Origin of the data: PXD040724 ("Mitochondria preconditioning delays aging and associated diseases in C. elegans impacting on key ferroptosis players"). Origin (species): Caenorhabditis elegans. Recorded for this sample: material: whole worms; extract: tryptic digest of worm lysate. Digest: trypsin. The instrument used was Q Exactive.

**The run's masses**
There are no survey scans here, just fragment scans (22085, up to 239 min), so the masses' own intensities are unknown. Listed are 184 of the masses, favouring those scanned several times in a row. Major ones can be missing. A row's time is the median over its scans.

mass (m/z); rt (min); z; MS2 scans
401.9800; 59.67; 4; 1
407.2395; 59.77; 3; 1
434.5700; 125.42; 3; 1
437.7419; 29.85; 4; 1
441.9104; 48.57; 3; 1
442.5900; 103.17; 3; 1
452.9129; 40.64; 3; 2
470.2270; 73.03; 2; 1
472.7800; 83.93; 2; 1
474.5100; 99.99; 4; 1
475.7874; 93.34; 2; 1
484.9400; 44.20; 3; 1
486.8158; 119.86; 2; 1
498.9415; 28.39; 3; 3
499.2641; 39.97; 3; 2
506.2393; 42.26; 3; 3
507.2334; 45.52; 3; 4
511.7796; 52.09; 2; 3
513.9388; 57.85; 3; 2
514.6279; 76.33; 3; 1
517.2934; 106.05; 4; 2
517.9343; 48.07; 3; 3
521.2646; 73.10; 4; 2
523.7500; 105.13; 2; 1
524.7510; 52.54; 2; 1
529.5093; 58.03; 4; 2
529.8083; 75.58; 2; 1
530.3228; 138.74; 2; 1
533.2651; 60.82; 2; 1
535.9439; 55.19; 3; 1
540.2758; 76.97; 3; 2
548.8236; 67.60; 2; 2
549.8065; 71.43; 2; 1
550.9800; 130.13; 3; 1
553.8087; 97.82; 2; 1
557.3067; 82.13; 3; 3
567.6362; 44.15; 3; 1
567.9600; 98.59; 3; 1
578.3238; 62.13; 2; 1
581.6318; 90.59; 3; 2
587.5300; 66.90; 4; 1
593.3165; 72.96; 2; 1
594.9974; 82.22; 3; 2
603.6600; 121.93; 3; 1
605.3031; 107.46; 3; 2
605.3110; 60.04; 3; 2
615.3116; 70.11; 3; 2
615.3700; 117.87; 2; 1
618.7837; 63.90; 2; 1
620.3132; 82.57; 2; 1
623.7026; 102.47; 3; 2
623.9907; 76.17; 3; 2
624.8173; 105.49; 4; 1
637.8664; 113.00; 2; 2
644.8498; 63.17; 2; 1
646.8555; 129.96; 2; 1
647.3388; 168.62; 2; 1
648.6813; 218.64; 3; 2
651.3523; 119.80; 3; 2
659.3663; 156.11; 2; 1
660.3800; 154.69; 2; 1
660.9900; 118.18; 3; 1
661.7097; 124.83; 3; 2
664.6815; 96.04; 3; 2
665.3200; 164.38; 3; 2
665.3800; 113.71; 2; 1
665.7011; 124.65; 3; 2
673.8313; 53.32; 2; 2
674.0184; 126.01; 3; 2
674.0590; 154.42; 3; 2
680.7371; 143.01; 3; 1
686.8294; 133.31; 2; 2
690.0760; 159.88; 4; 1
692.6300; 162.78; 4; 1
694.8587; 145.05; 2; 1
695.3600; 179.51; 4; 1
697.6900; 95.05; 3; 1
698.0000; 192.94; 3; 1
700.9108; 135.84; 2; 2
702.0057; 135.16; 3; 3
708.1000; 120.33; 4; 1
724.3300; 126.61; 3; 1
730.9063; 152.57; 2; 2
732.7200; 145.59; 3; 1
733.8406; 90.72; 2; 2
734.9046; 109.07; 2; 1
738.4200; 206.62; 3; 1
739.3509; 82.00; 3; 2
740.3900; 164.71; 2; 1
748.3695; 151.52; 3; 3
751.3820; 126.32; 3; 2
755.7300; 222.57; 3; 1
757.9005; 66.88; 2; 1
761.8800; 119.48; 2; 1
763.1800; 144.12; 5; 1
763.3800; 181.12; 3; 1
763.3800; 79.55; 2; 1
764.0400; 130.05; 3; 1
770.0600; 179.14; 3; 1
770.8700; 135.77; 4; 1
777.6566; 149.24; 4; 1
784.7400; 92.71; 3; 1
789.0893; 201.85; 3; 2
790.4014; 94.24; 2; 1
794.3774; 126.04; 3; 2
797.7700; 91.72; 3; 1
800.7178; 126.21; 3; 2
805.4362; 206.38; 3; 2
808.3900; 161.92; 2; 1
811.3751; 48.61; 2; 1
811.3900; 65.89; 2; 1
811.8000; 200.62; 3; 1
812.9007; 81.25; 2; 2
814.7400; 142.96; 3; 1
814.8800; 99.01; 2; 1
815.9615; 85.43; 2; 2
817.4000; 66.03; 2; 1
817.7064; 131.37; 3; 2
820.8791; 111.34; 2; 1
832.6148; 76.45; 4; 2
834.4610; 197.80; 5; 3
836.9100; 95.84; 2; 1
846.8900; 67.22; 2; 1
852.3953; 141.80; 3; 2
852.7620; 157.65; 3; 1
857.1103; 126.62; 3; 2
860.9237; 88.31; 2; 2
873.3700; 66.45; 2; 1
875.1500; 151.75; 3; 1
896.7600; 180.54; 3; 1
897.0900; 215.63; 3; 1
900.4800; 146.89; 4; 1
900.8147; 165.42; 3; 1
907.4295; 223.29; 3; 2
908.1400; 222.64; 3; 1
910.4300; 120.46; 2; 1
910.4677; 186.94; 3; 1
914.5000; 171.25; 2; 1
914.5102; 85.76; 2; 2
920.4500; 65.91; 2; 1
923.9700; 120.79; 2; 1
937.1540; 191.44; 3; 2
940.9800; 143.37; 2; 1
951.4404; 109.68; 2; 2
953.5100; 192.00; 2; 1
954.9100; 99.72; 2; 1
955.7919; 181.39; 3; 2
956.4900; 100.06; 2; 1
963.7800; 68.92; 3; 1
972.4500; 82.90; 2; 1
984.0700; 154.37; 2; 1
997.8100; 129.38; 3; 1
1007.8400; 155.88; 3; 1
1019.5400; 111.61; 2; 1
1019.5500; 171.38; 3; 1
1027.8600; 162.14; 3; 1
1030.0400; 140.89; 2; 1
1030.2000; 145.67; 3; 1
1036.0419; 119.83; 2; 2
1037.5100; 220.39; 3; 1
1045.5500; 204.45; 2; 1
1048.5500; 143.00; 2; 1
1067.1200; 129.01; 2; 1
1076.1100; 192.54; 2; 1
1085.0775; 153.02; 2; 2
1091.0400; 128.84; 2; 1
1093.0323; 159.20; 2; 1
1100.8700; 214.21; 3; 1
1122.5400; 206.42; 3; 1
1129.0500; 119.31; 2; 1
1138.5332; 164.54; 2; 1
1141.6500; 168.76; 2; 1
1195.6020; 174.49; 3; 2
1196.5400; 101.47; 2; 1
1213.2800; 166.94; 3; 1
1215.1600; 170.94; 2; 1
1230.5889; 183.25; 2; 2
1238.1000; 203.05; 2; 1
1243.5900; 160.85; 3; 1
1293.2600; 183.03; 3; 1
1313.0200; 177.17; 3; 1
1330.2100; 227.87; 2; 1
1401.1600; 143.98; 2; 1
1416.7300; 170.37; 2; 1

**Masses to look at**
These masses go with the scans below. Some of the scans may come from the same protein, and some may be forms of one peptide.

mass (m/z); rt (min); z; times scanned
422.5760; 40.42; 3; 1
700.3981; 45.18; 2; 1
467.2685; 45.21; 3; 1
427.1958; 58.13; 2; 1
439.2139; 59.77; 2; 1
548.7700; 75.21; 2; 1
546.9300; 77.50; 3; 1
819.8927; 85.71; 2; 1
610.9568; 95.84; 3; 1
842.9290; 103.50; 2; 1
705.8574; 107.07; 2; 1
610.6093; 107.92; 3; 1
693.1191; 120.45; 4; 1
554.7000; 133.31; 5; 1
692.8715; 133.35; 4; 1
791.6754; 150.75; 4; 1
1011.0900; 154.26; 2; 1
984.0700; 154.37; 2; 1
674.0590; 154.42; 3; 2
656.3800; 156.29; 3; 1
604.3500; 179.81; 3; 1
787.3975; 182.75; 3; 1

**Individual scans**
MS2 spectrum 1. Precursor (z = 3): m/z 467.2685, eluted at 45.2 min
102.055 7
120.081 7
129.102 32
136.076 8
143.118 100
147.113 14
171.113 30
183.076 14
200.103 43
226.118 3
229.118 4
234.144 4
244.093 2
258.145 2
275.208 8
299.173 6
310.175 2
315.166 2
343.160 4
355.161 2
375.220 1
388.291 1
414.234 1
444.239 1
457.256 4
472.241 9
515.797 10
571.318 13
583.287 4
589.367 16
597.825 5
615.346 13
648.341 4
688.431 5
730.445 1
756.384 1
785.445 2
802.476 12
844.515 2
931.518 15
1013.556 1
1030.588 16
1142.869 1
Candidate: GIAQVENVSNIKK (confidence 99%)
Protein: Alpha-1,4 glucan phosphorylase (pygl-1, Q9N5U1)
Fragment matches:
ion	m/z
immonium E	102.055
y1-18	129.102
a2	143.118
y1	147.113
b2	171.113
int. AQ	200.103
int. VE	229.118
int. EN	244.093
y2	275.208
int. AQV	299.173
int. SNI	315.166
int. VEN	343.160
y3	388.291
int. VSNI	414.234
y8-18^2+	457.256
y9^2+	515.797
y10-17^2+	571.318
y5	589.367
y11^2+	615.346
y6	688.431
y7-17	785.445
y7	802.476
y8	931.518
y9-17	1013.556
y9	1030.588

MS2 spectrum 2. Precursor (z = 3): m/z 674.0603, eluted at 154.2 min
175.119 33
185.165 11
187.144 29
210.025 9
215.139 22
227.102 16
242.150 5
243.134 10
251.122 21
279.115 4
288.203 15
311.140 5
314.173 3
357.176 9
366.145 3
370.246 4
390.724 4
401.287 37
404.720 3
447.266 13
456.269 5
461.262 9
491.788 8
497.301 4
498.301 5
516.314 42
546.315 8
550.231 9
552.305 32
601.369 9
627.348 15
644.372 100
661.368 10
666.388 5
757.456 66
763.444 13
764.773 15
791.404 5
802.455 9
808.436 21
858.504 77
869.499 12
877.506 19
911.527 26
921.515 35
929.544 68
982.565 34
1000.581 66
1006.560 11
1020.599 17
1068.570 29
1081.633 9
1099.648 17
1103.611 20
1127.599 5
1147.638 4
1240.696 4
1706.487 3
Candidate: LKQQYFLVAATLQDIIR (confidence 99%)
Protein: Alpha-1,4 glucan phosphorylase (pygl-1, Q9N5U1)
Fragment matches:
ion	m/z
y1	175.119
int. TL-28	187.144
int. TL	215.139
int. LQ	242.150
y2	288.203
int. YF	311.140
y5-17^2+	314.173
int. LQD	357.176
b3	370.246
y3	401.287
b6^2+	404.720
y8-18^2+	456.269
b7^2+	461.262
y9-18^2+	491.788
b4	498.301
y4	516.314
b9^2+	546.315
y5-17	627.348
y5	644.372
b5	661.368
y6	757.456
b6-17	791.404
b6	808.436
y7	858.504
y8-18	911.527
b7	921.515
y8	929.544
y9-18	982.565
y9	1000.581
b8	1020.599
y10-18	1081.633
y10	1099.648

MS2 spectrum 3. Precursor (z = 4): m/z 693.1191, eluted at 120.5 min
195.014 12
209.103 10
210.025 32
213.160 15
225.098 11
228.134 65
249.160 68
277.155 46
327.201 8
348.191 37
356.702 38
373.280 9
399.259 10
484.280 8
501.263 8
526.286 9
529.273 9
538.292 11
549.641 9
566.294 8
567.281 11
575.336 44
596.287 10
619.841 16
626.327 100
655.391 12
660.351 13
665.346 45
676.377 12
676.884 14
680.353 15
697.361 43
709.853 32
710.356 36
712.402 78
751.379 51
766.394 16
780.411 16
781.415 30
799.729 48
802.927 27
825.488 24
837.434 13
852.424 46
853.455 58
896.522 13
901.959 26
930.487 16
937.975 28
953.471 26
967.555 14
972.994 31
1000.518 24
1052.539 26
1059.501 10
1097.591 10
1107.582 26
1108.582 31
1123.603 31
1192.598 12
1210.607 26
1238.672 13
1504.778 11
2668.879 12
Candidate: INMAHLC(cam)IVASHAIN(deam)GVAALHSDLLK (confidence 95%)
Protein: Alpha-1,4 glucan phosphorylase (pygl-1, Q9N5U1)
Fragment matches:
ion	m/z
int. AH	209.103
int. IV	213.160
int. SH	225.098
b2	228.134
y6-17^2+	348.191
y6^2+	356.702
y3	373.280
y9^2+	484.280
y16^3+	549.641
b5	567.281
y5	575.336
y12^2+	619.841
y13^2+	676.377
y13^2+ M+1	676.884
b6	680.353
y20^3+	697.361
b13^2+	709.853
b13^2+ M+1	710.356
y6	712.402
b14^2+	766.394
b23^3+	799.729
y7	825.488
b24^3+	837.434
b16^2+	852.424
y8	896.522
b17^2+	901.959
b8	953.471
y9	967.555
b19^2+	972.994
b9	1052.539
b11-18	1192.598
b11	1210.607
y12	1238.672

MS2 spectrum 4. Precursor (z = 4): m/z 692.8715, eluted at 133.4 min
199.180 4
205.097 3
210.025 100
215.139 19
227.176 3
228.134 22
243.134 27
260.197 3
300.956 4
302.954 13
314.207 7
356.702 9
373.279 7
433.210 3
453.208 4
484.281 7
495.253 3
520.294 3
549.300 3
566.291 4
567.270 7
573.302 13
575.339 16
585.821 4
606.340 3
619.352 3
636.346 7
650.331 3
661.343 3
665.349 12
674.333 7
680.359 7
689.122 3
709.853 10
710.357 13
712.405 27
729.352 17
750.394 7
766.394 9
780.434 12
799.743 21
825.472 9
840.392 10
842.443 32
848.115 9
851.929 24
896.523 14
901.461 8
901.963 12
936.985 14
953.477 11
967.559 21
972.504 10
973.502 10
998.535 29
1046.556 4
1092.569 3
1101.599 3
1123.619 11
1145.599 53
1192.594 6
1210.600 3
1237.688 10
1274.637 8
Relative to scan 3, the neutral mass is about 0.99 Da lighter. The peaks in common include that scan's y3, y5, y6, y6^2+, y7, y8, y9 and y9^2+. Moved by the same mass, divided by the ion's charge: scan 3's b16^2+ to 851.929, b17^2+ to 901.461, b19^2+ to 972.504, y12 to 1237.688, y12^2+ to 619.352.
Candidate: INMAHLC(cam)IVASHAINGVAALHSDLLK (confidence 99%)
Protein: Alpha-1,4 glucan phosphorylase (pygl-1, Q9N5U1)
Fragment matches:
ion	m/z
b2	228.134
y2	260.197
y6^2+	356.702
y3	373.279
int. LHSD	453.208
y9^2+	484.281
y15^3+	520.294
y16^3+	549.300
b5	567.270
y5	575.339
y12^2+	619.352
b12^2+	674.333
b6	680.359
b13^2+	709.853
b13^2+ M+1	710.357
y6	712.405
b14^2+	766.394
y22^3+	780.434
y7	825.472
b7	840.392
b16^2+	851.929
y8	896.523
b17^2+	901.461
b17^2+ M+1	901.963
b18^2+	936.985
b8	953.477
y9	967.559
b19^2+	972.504
y21^2+	1101.599
b11-18	1192.594
b11	1210.600
y12	1237.688

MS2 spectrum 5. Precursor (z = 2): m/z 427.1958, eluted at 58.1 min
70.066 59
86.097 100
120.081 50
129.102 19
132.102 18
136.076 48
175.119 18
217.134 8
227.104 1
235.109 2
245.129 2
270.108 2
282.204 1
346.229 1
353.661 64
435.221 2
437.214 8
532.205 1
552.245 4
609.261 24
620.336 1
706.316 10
Candidate: FPGDFDR (confidence 99%)
Protein: Alpha-1,4 glucan phosphorylase (pygl-1, Q9N5U1)
Fragment matches:
ion	m/z
immonium P	70.066
immonium F	120.081
y1	175.119
a2	217.134
b2	245.129
int. PGD	270.108
y6^2+	353.661
y3	437.214
int. PGDFD	532.205
y4	552.245
y5	609.261
y6	706.316

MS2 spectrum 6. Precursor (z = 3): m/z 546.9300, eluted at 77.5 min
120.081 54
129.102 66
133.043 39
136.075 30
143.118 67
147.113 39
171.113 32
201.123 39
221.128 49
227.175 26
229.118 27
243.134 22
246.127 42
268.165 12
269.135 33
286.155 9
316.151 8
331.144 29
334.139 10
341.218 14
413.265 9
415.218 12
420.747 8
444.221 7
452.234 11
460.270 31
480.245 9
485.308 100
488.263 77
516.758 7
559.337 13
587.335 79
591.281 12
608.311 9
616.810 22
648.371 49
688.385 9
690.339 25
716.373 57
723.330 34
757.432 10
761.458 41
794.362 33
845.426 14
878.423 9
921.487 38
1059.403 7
Candidate: RMSIVEEADQFGEK (confidence 99%)
Protein: Alpha-1,4 glucan phosphorylase (pygl-1, Q9N5U1)
Fragment matches:
ion	m/z
immonium F	120.081
y1-18	129.102
y1	147.113
y3-17	316.151
int. FGE	334.139
a4	460.270
y4	480.245
b4	488.263
a5	559.337
b5	587.335
y5-17	591.281
y5	608.311
a6	688.385
b6	716.373
y6	723.330
y7	794.362
b7	845.426

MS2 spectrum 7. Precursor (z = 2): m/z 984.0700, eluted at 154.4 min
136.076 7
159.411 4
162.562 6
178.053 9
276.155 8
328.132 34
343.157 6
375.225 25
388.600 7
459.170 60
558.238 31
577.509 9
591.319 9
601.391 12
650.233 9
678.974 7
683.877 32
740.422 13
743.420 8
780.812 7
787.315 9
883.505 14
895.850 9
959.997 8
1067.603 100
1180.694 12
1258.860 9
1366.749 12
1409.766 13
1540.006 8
Candidate: RWLLLSNPSLADLIVEK (confidence 90%)
Protein: Alpha-1,4 glucan phosphorylase (pygl-1, Q9N5U1)
Fragment matches:
ion	m/z
y2	276.155
y3	375.225
y11-17^2+	591.319
y5	601.391
b12^2+	683.877
b13^2+	740.422
b7	883.505
b9	1067.603
b10	1180.694
b12	1366.749

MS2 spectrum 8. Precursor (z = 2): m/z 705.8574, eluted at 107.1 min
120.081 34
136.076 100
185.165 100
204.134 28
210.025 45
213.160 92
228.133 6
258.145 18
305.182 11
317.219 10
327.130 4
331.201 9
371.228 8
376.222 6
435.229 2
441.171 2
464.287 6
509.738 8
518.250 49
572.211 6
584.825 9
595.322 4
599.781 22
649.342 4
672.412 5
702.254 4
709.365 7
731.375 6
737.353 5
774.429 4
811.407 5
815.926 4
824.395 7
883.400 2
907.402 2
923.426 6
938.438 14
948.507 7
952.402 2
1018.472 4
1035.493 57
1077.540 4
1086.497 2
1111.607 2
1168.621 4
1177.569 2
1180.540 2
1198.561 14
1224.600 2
Candidate: VLYPNDNMFLGK (confidence 99%)
Protein: Alpha-1,4 glucan phosphorylase (pygl-1, Q9N5U1)
Fragment matches:
ion	m/z
immonium F	120.081
immonium Y	136.076
a2	185.165
y2	204.134
b2	213.160
y3	317.219
int. PND	327.130
b3	376.222
int. PNDN	441.171
y4	464.287
y9-17^2+	509.738
y9^2+	518.250
int. PNDNM	572.211
y5	595.322
y10^2+	599.781
y6	709.365
y7	824.395
y8	938.438
y9-17	1018.472
y9	1035.493
y10-18	1180.540
y10	1198.561

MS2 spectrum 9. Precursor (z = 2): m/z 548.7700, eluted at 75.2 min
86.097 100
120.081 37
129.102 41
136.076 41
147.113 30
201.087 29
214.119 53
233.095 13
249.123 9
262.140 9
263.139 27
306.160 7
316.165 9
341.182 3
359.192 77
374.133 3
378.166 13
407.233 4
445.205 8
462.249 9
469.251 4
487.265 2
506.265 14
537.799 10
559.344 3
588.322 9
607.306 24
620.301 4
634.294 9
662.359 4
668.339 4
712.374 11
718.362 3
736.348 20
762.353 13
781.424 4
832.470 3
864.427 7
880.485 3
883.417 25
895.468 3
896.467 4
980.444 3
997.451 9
Candidate: VNFETFPDK (confidence 99%)
Protein: Alpha-1,4 glucan phosphorylase (pygl-1, Q9N5U1)
Fragment matches:
ion	m/z
immonium F	120.081
y1-18	129.102
y1	147.113
b2	214.119
int. TF	249.123
y2	262.140
y3-18	341.182
y3	359.192
int. FET	378.166
y4	506.265
y5	607.306
y6	736.348
y7	883.417
y8-17	980.444
y8	997.451

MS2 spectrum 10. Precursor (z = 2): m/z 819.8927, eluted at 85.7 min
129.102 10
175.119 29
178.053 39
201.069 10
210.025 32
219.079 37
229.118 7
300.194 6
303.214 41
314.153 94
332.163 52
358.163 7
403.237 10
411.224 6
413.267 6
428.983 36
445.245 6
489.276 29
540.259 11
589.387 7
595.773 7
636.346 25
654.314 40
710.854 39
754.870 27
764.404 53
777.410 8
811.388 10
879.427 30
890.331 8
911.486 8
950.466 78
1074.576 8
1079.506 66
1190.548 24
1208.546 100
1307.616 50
Candidate: MSIVEEADQFGEKR (confidence 99%)
Protein: Alpha-1,4 glucan phosphorylase (pygl-1, Q9N5U1)
Fragment matches:
ion	m/z
y1	175.119
b2-18	201.069
b2	219.079
int. VE	229.118
int. SIV	300.194
y2	303.214
b3-18	314.153
b3	332.163
y4	489.276
y9^2+	540.259
y10-18^2+	595.773
y5	636.346
y11^2+	654.314
y12^2+	710.854
y6	764.404
y7	879.427
y8	950.466
y9	1079.506
y10-18	1190.548
y10	1208.546
y11	1307.616

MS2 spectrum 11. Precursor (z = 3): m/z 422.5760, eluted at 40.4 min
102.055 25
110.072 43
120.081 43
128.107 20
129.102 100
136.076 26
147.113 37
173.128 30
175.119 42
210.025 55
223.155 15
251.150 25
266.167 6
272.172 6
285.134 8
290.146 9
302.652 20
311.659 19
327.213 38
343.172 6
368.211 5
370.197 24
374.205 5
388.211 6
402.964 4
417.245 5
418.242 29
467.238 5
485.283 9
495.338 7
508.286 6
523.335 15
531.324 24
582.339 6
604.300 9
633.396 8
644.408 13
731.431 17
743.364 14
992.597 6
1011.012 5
Candidate: HLHFSIIKDR (confidence 99%)
Protein: Alpha-1,4 glucan phosphorylase (pygl-1, Q9N5U1)
Fragment matches:
ion	m/z
immonium H	110.072
immonium F	120.081
y1	175.119
a2	223.155
b2	251.150
y4^2+	266.167
int. HF	285.134
y2	290.146
b5-18^2+	302.652
b5^2+	311.659
b3-18	370.197
b3	388.211
y3	418.242
y8^2+	508.286
y4	531.324
b5-18	604.300
y5	644.408
y6	731.431

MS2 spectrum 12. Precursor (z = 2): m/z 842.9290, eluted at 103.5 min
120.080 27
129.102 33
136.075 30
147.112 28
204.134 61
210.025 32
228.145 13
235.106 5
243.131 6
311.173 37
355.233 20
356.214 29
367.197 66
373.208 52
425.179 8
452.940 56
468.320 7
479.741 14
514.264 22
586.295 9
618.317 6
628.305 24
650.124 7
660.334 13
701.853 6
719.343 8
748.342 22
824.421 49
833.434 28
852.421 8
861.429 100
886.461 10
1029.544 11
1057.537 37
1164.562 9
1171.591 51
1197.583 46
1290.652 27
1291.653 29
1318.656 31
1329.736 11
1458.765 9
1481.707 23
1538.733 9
Candidate: ARPEYMLPVNFYGK (confidence 99%)
Protein: Alpha-1,4 glucan phosphorylase (pygl-1, Q9N5U1)
Fragment matches:
ion	m/z
immonium F	120.080
y1-18	129.102
immonium Y	136.075
y1	147.112
y2	204.134
b2	228.145
int. PVN	311.173
y3	367.197
int. NFY	425.179
b8^2+	479.741
y4	514.264
b10^2+	586.295
y5	628.305
b6	748.342
y7	824.421
a7	833.434
b7	861.429
a9	1029.544
b9	1057.537
b10	1171.591
a11	1290.652
a11 M+1	1291.653
b11	1318.656
b12	1481.707
b13	1538.733

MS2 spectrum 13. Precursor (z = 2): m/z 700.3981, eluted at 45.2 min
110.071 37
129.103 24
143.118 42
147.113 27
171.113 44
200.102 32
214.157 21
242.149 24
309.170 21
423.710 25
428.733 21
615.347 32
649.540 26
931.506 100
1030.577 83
Same neutral mass as scan 1, in a different charge state and at about the same time. The peaks in common include scan 1's b2, y1, y8, y9 and y11^2+.
Candidate: GIAQVENVSNIKK (confidence 90%)
Protein: Alpha-1,4 glucan phosphorylase (pygl-1, Q9N5U1)
Fragment matches:
ion	m/z
y1-18	129.103
a2	143.118
y1	147.113
b2	171.113
int. AQ	200.102
a3	214.157
b3	242.149
y11^2+	615.347
y8	931.506
y9	1030.577

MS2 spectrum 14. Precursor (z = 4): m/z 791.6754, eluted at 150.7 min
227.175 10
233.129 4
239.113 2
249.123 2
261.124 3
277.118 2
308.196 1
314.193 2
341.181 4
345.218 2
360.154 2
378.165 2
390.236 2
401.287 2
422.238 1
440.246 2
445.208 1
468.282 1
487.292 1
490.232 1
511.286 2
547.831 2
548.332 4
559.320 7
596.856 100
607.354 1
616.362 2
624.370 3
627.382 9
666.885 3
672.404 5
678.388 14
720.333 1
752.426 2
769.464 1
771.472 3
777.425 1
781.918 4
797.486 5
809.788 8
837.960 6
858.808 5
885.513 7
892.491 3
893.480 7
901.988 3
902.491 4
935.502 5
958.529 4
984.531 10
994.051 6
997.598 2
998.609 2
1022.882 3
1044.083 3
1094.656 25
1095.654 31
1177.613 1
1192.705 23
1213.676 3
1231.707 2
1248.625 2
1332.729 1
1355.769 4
Candidate: VNFETFPDKVAIQLNDTHPSIGIPELIR (confidence 90%)
Protein: Alpha-1,4 glucan phosphorylase (pygl-1, Q9N5U1)
Fragment matches:
ion	m/z
y5^2+	314.193
int. PDK	341.181
int. FPD	360.154
int. FET	378.165
y3	401.287
int. PSIGI	468.282
b4	490.232
int. PDKVA	511.286
y10^2+	547.831
y11-18^2+	607.354
y11^2+	616.362
int. PDKVAI	624.370
y5	627.382
y12^2+	666.885
b6-18	720.333
y7	797.486
y15^2+	837.960
y16-17^2+	893.480
y16^2+	901.988
y16^2+ M+1	902.491
y17^2+	958.529
y18^2+	994.051
y9	997.598
y9 M+1	998.609
y10	1094.656
y10 M+1	1095.654
y22^2+	1213.676
y11	1231.707
b11	1248.625

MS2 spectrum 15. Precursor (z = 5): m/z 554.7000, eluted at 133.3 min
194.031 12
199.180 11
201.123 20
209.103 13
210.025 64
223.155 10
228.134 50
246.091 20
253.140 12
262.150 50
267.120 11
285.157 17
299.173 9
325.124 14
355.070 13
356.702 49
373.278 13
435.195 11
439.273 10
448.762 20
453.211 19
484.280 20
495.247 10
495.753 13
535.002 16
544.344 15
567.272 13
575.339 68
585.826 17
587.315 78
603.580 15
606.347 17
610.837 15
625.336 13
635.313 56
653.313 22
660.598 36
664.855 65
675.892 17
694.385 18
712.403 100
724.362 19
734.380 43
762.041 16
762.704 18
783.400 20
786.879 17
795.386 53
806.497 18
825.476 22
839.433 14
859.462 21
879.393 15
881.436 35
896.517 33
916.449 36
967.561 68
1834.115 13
Same neutral mass as scan 3, at another charge, but 13 min later. Recurring here: that scan's y3, y5, y6, y6^2+, y7, y8, y9 and y9^2+.
Candidate: INMAHLC(cam)IVASHAIN(deam)GVAALHSDLLK (confidence 60%) or INMAHLC(cam)IVASHAINGVAALHSDLLK with an M+1 precursor (confidence 25%)
Either deamidation, or the instrument picked a heavier isotope.
Protein: Alpha-1,4 glucan phosphorylase (pygl-1, Q9N5U1)
Fragment matches (best match):
ion	m/z
b2	228.134
int. GVAA	299.173
y6^2+	356.702
y3	373.278
y8^2+	448.762
int. LHSD	453.211
y9^2+	484.280
b5	567.272
y5	575.339
y12-18^2+	610.837
y6-18	694.385
y6	712.403
y7	825.476
y17^2+	859.462
y8	896.517
y9	967.561

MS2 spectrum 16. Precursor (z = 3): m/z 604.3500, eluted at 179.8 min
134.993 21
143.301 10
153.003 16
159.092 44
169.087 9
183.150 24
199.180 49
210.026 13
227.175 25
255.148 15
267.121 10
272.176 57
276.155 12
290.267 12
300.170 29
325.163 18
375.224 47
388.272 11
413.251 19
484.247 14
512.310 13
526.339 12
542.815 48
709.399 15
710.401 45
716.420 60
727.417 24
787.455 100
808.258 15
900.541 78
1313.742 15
Relative to scan 7, this peptide measures about 156.10 Da lighter. The peaks in common include that scan's y2 and y3. Moved by the same mass: that scan's b7 to 727.417 (b6 here).
Candidate: WLLLSNPSLADLIVEK (confidence 99%)
Protein: Alpha-1,4 glucan phosphorylase (pygl-1, Q9N5U1)
Fragment matches:
ion	m/z
immonium W	159.092
int. LL-28	199.180
int. LL	227.175
a2	272.176
y2	276.155
b2	300.170
y3	375.224
b3	413.251
b4	526.339
y10^2+	542.815
b6-18	709.399
y6	716.420
b6	727.417
y7	787.455
y8	900.541

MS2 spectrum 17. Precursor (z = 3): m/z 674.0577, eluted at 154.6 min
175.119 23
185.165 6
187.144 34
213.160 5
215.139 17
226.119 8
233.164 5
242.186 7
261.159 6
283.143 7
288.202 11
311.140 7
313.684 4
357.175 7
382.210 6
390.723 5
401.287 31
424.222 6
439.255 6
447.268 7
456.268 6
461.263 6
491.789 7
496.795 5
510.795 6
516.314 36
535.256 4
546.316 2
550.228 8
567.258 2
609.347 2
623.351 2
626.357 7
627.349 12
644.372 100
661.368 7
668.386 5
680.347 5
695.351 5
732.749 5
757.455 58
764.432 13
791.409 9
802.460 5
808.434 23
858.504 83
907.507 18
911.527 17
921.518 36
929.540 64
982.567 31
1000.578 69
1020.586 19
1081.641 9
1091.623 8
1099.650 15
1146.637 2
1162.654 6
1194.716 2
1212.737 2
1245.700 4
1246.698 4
Same precursor as scan 2 and at about the same time. The peaks in common include that scan's y3, y4, y5, y6, y7, y8, y9 and y10.
Candidate: LKQQYFLVAATLQDIIR (confidence 99%)
Protein: Alpha-1,4 glucan phosphorylase (pygl-1, Q9N5U1)
Fragment matches:
ion	m/z
y1	175.119
int. LV-28	185.165
int. TL-28	187.144
int. LV	213.160
int. TL	215.139
int. FL-28	233.164
b2	242.186
int. FL	261.159
int. YF-28	283.143
y2	288.202
int. YF	311.140
y5-18^2+	313.684
int. LQD	357.175
y3	401.287
int. YFL	424.222
y8-18^2+	456.268
b7^2+	461.263
y9-18^2+	491.789
b8^2+	510.795
y4	516.314
b9^2+	546.316
int. QQYF	567.258
b11-18^2+	623.351
y5-18	626.357
y5-17	627.349
y5	644.372
b5	661.368
p-17^3+	668.386
y6	757.455
b6-17	791.409
b6	808.434
y7	858.504
y8-18	911.527
b7	921.518
y8	929.540
y9-18	982.567
y9	1000.578
b8	1020.586
y10-18	1081.641
b9	1091.623
y10	1099.650
b10	1162.654
y11-18	1194.716
y11	1212.737
b11-18	1245.700
b11-18 M+1	1246.698

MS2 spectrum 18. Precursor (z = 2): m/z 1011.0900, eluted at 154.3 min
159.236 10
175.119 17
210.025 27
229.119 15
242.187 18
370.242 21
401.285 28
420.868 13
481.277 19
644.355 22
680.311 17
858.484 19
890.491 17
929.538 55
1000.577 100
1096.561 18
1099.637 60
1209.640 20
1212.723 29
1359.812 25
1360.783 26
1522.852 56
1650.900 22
Candidate: LKQQYFLVAATLQDIIR with an M+1 precursor (confidence 99%)
Protein: Alpha-1,4 glucan phosphorylase (pygl-1, Q9N5U1)
Fragment matches:
ion	m/z
y1	175.119
b2	242.187
b3	370.242
y3	401.285
b4-17	481.277
b15-17^2+	858.484
y8	929.538
y9	1000.577
y10	1099.637
y11	1212.723
y12	1359.812
y13	1522.852
y14	1650.900

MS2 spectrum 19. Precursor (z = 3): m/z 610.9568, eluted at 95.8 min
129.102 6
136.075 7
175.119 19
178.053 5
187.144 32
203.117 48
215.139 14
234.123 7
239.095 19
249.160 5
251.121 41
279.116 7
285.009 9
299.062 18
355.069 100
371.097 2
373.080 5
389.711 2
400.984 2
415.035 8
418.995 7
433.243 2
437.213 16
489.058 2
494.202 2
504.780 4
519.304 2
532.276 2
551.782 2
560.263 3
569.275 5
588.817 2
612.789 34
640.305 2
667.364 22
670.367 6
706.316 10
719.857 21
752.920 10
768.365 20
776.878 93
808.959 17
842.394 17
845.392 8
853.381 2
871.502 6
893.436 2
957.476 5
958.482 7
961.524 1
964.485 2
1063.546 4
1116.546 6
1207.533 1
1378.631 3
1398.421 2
Compared with scan 5, this peptide measures about 977.47 Da heavier. The peaks in common include that scan's y1, y3 and y6. Shifted by that mass, divided by the ion's charge: scan 5's y6^2+ to 842.394 (y14^2+ here).
Candidate: FMNTISQRFPGDFDR (confidence 99%)
Protein: Alpha-1,4 glucan phosphorylase (pygl-1, Q9N5U1)
Fragment matches:
ion	m/z
y1	175.119
int. TI-28	187.144
int. TI	215.139
a2	251.121
b2	279.116
y3	437.213
b4	494.202
y9-18^2+	560.263
y9^2+	569.275
y10^2+	612.789
y6	706.316
y12^2+	719.857
y13-17^2+	768.365
y13^2+	776.878
y14^2+	842.394
y7	853.381

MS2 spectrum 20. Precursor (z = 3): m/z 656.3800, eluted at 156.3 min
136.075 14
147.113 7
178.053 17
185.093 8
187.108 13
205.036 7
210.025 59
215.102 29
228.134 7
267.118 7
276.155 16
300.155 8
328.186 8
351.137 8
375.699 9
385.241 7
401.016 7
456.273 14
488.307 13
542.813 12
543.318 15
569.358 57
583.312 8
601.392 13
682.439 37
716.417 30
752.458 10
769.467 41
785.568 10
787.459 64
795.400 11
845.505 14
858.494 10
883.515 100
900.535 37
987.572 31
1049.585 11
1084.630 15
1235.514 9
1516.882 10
Same neutral mass as scan 7, at another charge, but 2 min later. Recurring here: that scan's b7, y2 and y5.
Candidate: RWLLLSNPSLADLIVEK (confidence 99%)
Protein: Alpha-1,4 glucan phosphorylase (pygl-1, Q9N5U1)
Fragment matches:
ion	m/z
y1	147.113
int. PS	185.093
y2	276.155
int. LAD	300.155
b6^2+	385.241
b3	456.273
y4	488.307
y10^2+	542.813
y10^2+ M+1	543.318
b4	569.358
y5	601.392
b5	682.439
y6	716.417
b6	769.467
y7	787.459
b7	883.515
y8	900.535
y9	987.572
b9-18	1049.585
y10	1084.630

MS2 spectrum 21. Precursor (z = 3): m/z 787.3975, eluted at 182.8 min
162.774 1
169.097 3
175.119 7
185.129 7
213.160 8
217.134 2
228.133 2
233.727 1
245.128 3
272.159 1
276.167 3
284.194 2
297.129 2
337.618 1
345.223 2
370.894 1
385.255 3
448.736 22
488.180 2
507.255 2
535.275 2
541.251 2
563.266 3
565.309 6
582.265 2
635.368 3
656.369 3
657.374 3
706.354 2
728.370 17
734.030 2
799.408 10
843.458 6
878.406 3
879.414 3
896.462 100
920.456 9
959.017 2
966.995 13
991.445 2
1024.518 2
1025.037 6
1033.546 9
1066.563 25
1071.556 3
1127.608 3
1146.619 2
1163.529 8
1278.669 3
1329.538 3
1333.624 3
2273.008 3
Candidate: LAAC(cam)FLDSMATLGIPAYGYGLR (confidence 90%)
Protein: Alpha-1,4 glucan phosphorylase (pygl-1, Q9N5U1)
Fragment matches:
ion	m/z
int. PA	169.097
y1	175.119
b2	185.129
int. TLG	272.159
int. LGI	284.194
y3	345.223
y8^2+	448.736
b5	563.266
y5	565.309
y6	728.370
y7	799.408
b8	878.406
b8 M+1	879.414
y8	896.462
b9-18	991.445
y10	1066.563
b11-18	1163.529
b13-18	1333.624

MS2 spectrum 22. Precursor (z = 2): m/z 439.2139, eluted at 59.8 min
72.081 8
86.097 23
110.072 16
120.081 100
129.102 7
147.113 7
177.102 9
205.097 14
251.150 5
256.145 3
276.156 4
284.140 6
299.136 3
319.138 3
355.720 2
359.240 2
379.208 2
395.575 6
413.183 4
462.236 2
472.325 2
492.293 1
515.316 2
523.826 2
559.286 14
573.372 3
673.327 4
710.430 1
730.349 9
Candidate: FGNPWEK (confidence 99%)
Protein: Alpha-1,4 glucan phosphorylase (pygl-1, Q9N5U1)
Fragment matches:
ion	m/z
immonium F	120.081
y1-18	129.102
y1	147.113
a2	177.102
b2	205.097
int. PW-28	256.145
y2	276.156
int. PW	284.140
b3	319.138
int. PWE	413.183
y3	462.236
y4	559.286
y5	673.327
y6	730.349

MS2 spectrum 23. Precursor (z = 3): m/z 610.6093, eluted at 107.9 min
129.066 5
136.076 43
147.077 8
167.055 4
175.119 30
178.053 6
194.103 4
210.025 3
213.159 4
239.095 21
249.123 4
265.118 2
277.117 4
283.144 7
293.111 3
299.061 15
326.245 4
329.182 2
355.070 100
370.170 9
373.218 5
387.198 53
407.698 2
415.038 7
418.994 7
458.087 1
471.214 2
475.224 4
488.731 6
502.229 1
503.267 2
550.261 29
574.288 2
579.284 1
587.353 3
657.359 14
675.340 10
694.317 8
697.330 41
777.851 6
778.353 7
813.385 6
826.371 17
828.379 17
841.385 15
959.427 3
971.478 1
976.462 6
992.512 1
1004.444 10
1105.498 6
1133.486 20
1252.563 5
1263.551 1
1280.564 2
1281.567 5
Candidate: SSTFRDFYEFYPDR (confidence 99%)
Protein: Alpha-1,4 glucan phosphorylase (pygl-1, Q9N5U1)
Fragment matches:
ion	m/z
immonium Y	136.076
a2	147.077
y1	175.119
y3^2+	194.103
int. TF	249.123
int. YE-28	265.118
int. EF	277.117
int. YE	293.111
y3-17	370.170
y3	387.198
y4	550.261
b5	579.284
b6	694.317
y5	697.330
y11^2+	777.851
y11^2+ M+1	778.353
a7	813.385
y6	826.371
y12^2+	828.379
b7	841.385
b8	1004.444
a9	1105.498
b9	1133.486
a10	1252.563
b10	1280.564

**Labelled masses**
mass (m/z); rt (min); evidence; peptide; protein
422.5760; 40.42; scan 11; HLHFSIIKDR; pygl-1
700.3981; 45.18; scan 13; GIAQVENVSNIKK; pygl-1
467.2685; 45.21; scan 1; GIAQVENVSNIKK; pygl-1
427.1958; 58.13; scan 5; FPGDFDR; pygl-1
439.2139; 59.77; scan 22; FGNPWEK; pygl-1
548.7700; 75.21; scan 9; VNFETFPDK; pygl-1
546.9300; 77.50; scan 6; RMSIVEEADQFGEK; pygl-1
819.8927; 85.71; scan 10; MSIVEEADQFGEKR; pygl-1
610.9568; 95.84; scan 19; FMNTISQRFPGDFDR; pygl-1
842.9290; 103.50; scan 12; ARPEYMLPVNFYGK; pygl-1
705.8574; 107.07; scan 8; VLYPNDNMFLGK; pygl-1
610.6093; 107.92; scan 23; SSTFRDFYEFYPDR; pygl-1
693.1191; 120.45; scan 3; INMAHLC(cam)IVASHAIN(deam)GVAALHSDLLK; pygl-1
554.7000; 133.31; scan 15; INMAHLC(cam)IVASHAIN(deam)GVAALHSDLLK (uncertain); pygl-1
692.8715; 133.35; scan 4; INMAHLC(cam)IVASHAINGVAALHSDLLK; pygl-1
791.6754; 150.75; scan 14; VNFETFPDKVAIQLNDTHPSIGIPELIR; pygl-1
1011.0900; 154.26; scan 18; LKQQYFLVAATLQDIIR with an M+1 precursor; pygl-1
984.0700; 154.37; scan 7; RWLLLSNPSLADLIVEK; pygl-1
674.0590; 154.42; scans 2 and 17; LKQQYFLVAATLQDIIR; pygl-1
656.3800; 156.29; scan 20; RWLLLSNPSLADLIVEK; pygl-1
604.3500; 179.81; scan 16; WLLLSNPSLADLIVEK; pygl-1
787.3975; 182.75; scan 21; LAAC(cam)FLDSMATLGIPAYGYGLR; pygl-1

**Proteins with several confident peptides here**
- Scans 1, 2, 3, 4, 5, 6, 7, 8, 9, 10, 11, 12, 13, 14, 15, 16, 17, 18, 19, 20, 21, 22 and 23: 17 peptides of Alpha-1,4 glucan phosphorylase (pygl-1, Q9N5U1). These scans cover residues 52-64, 69-78, 174-195, 220-240, 313-324, 328-344, 359-386, 445-459, 462-516 and 528-544 of its 882 residues.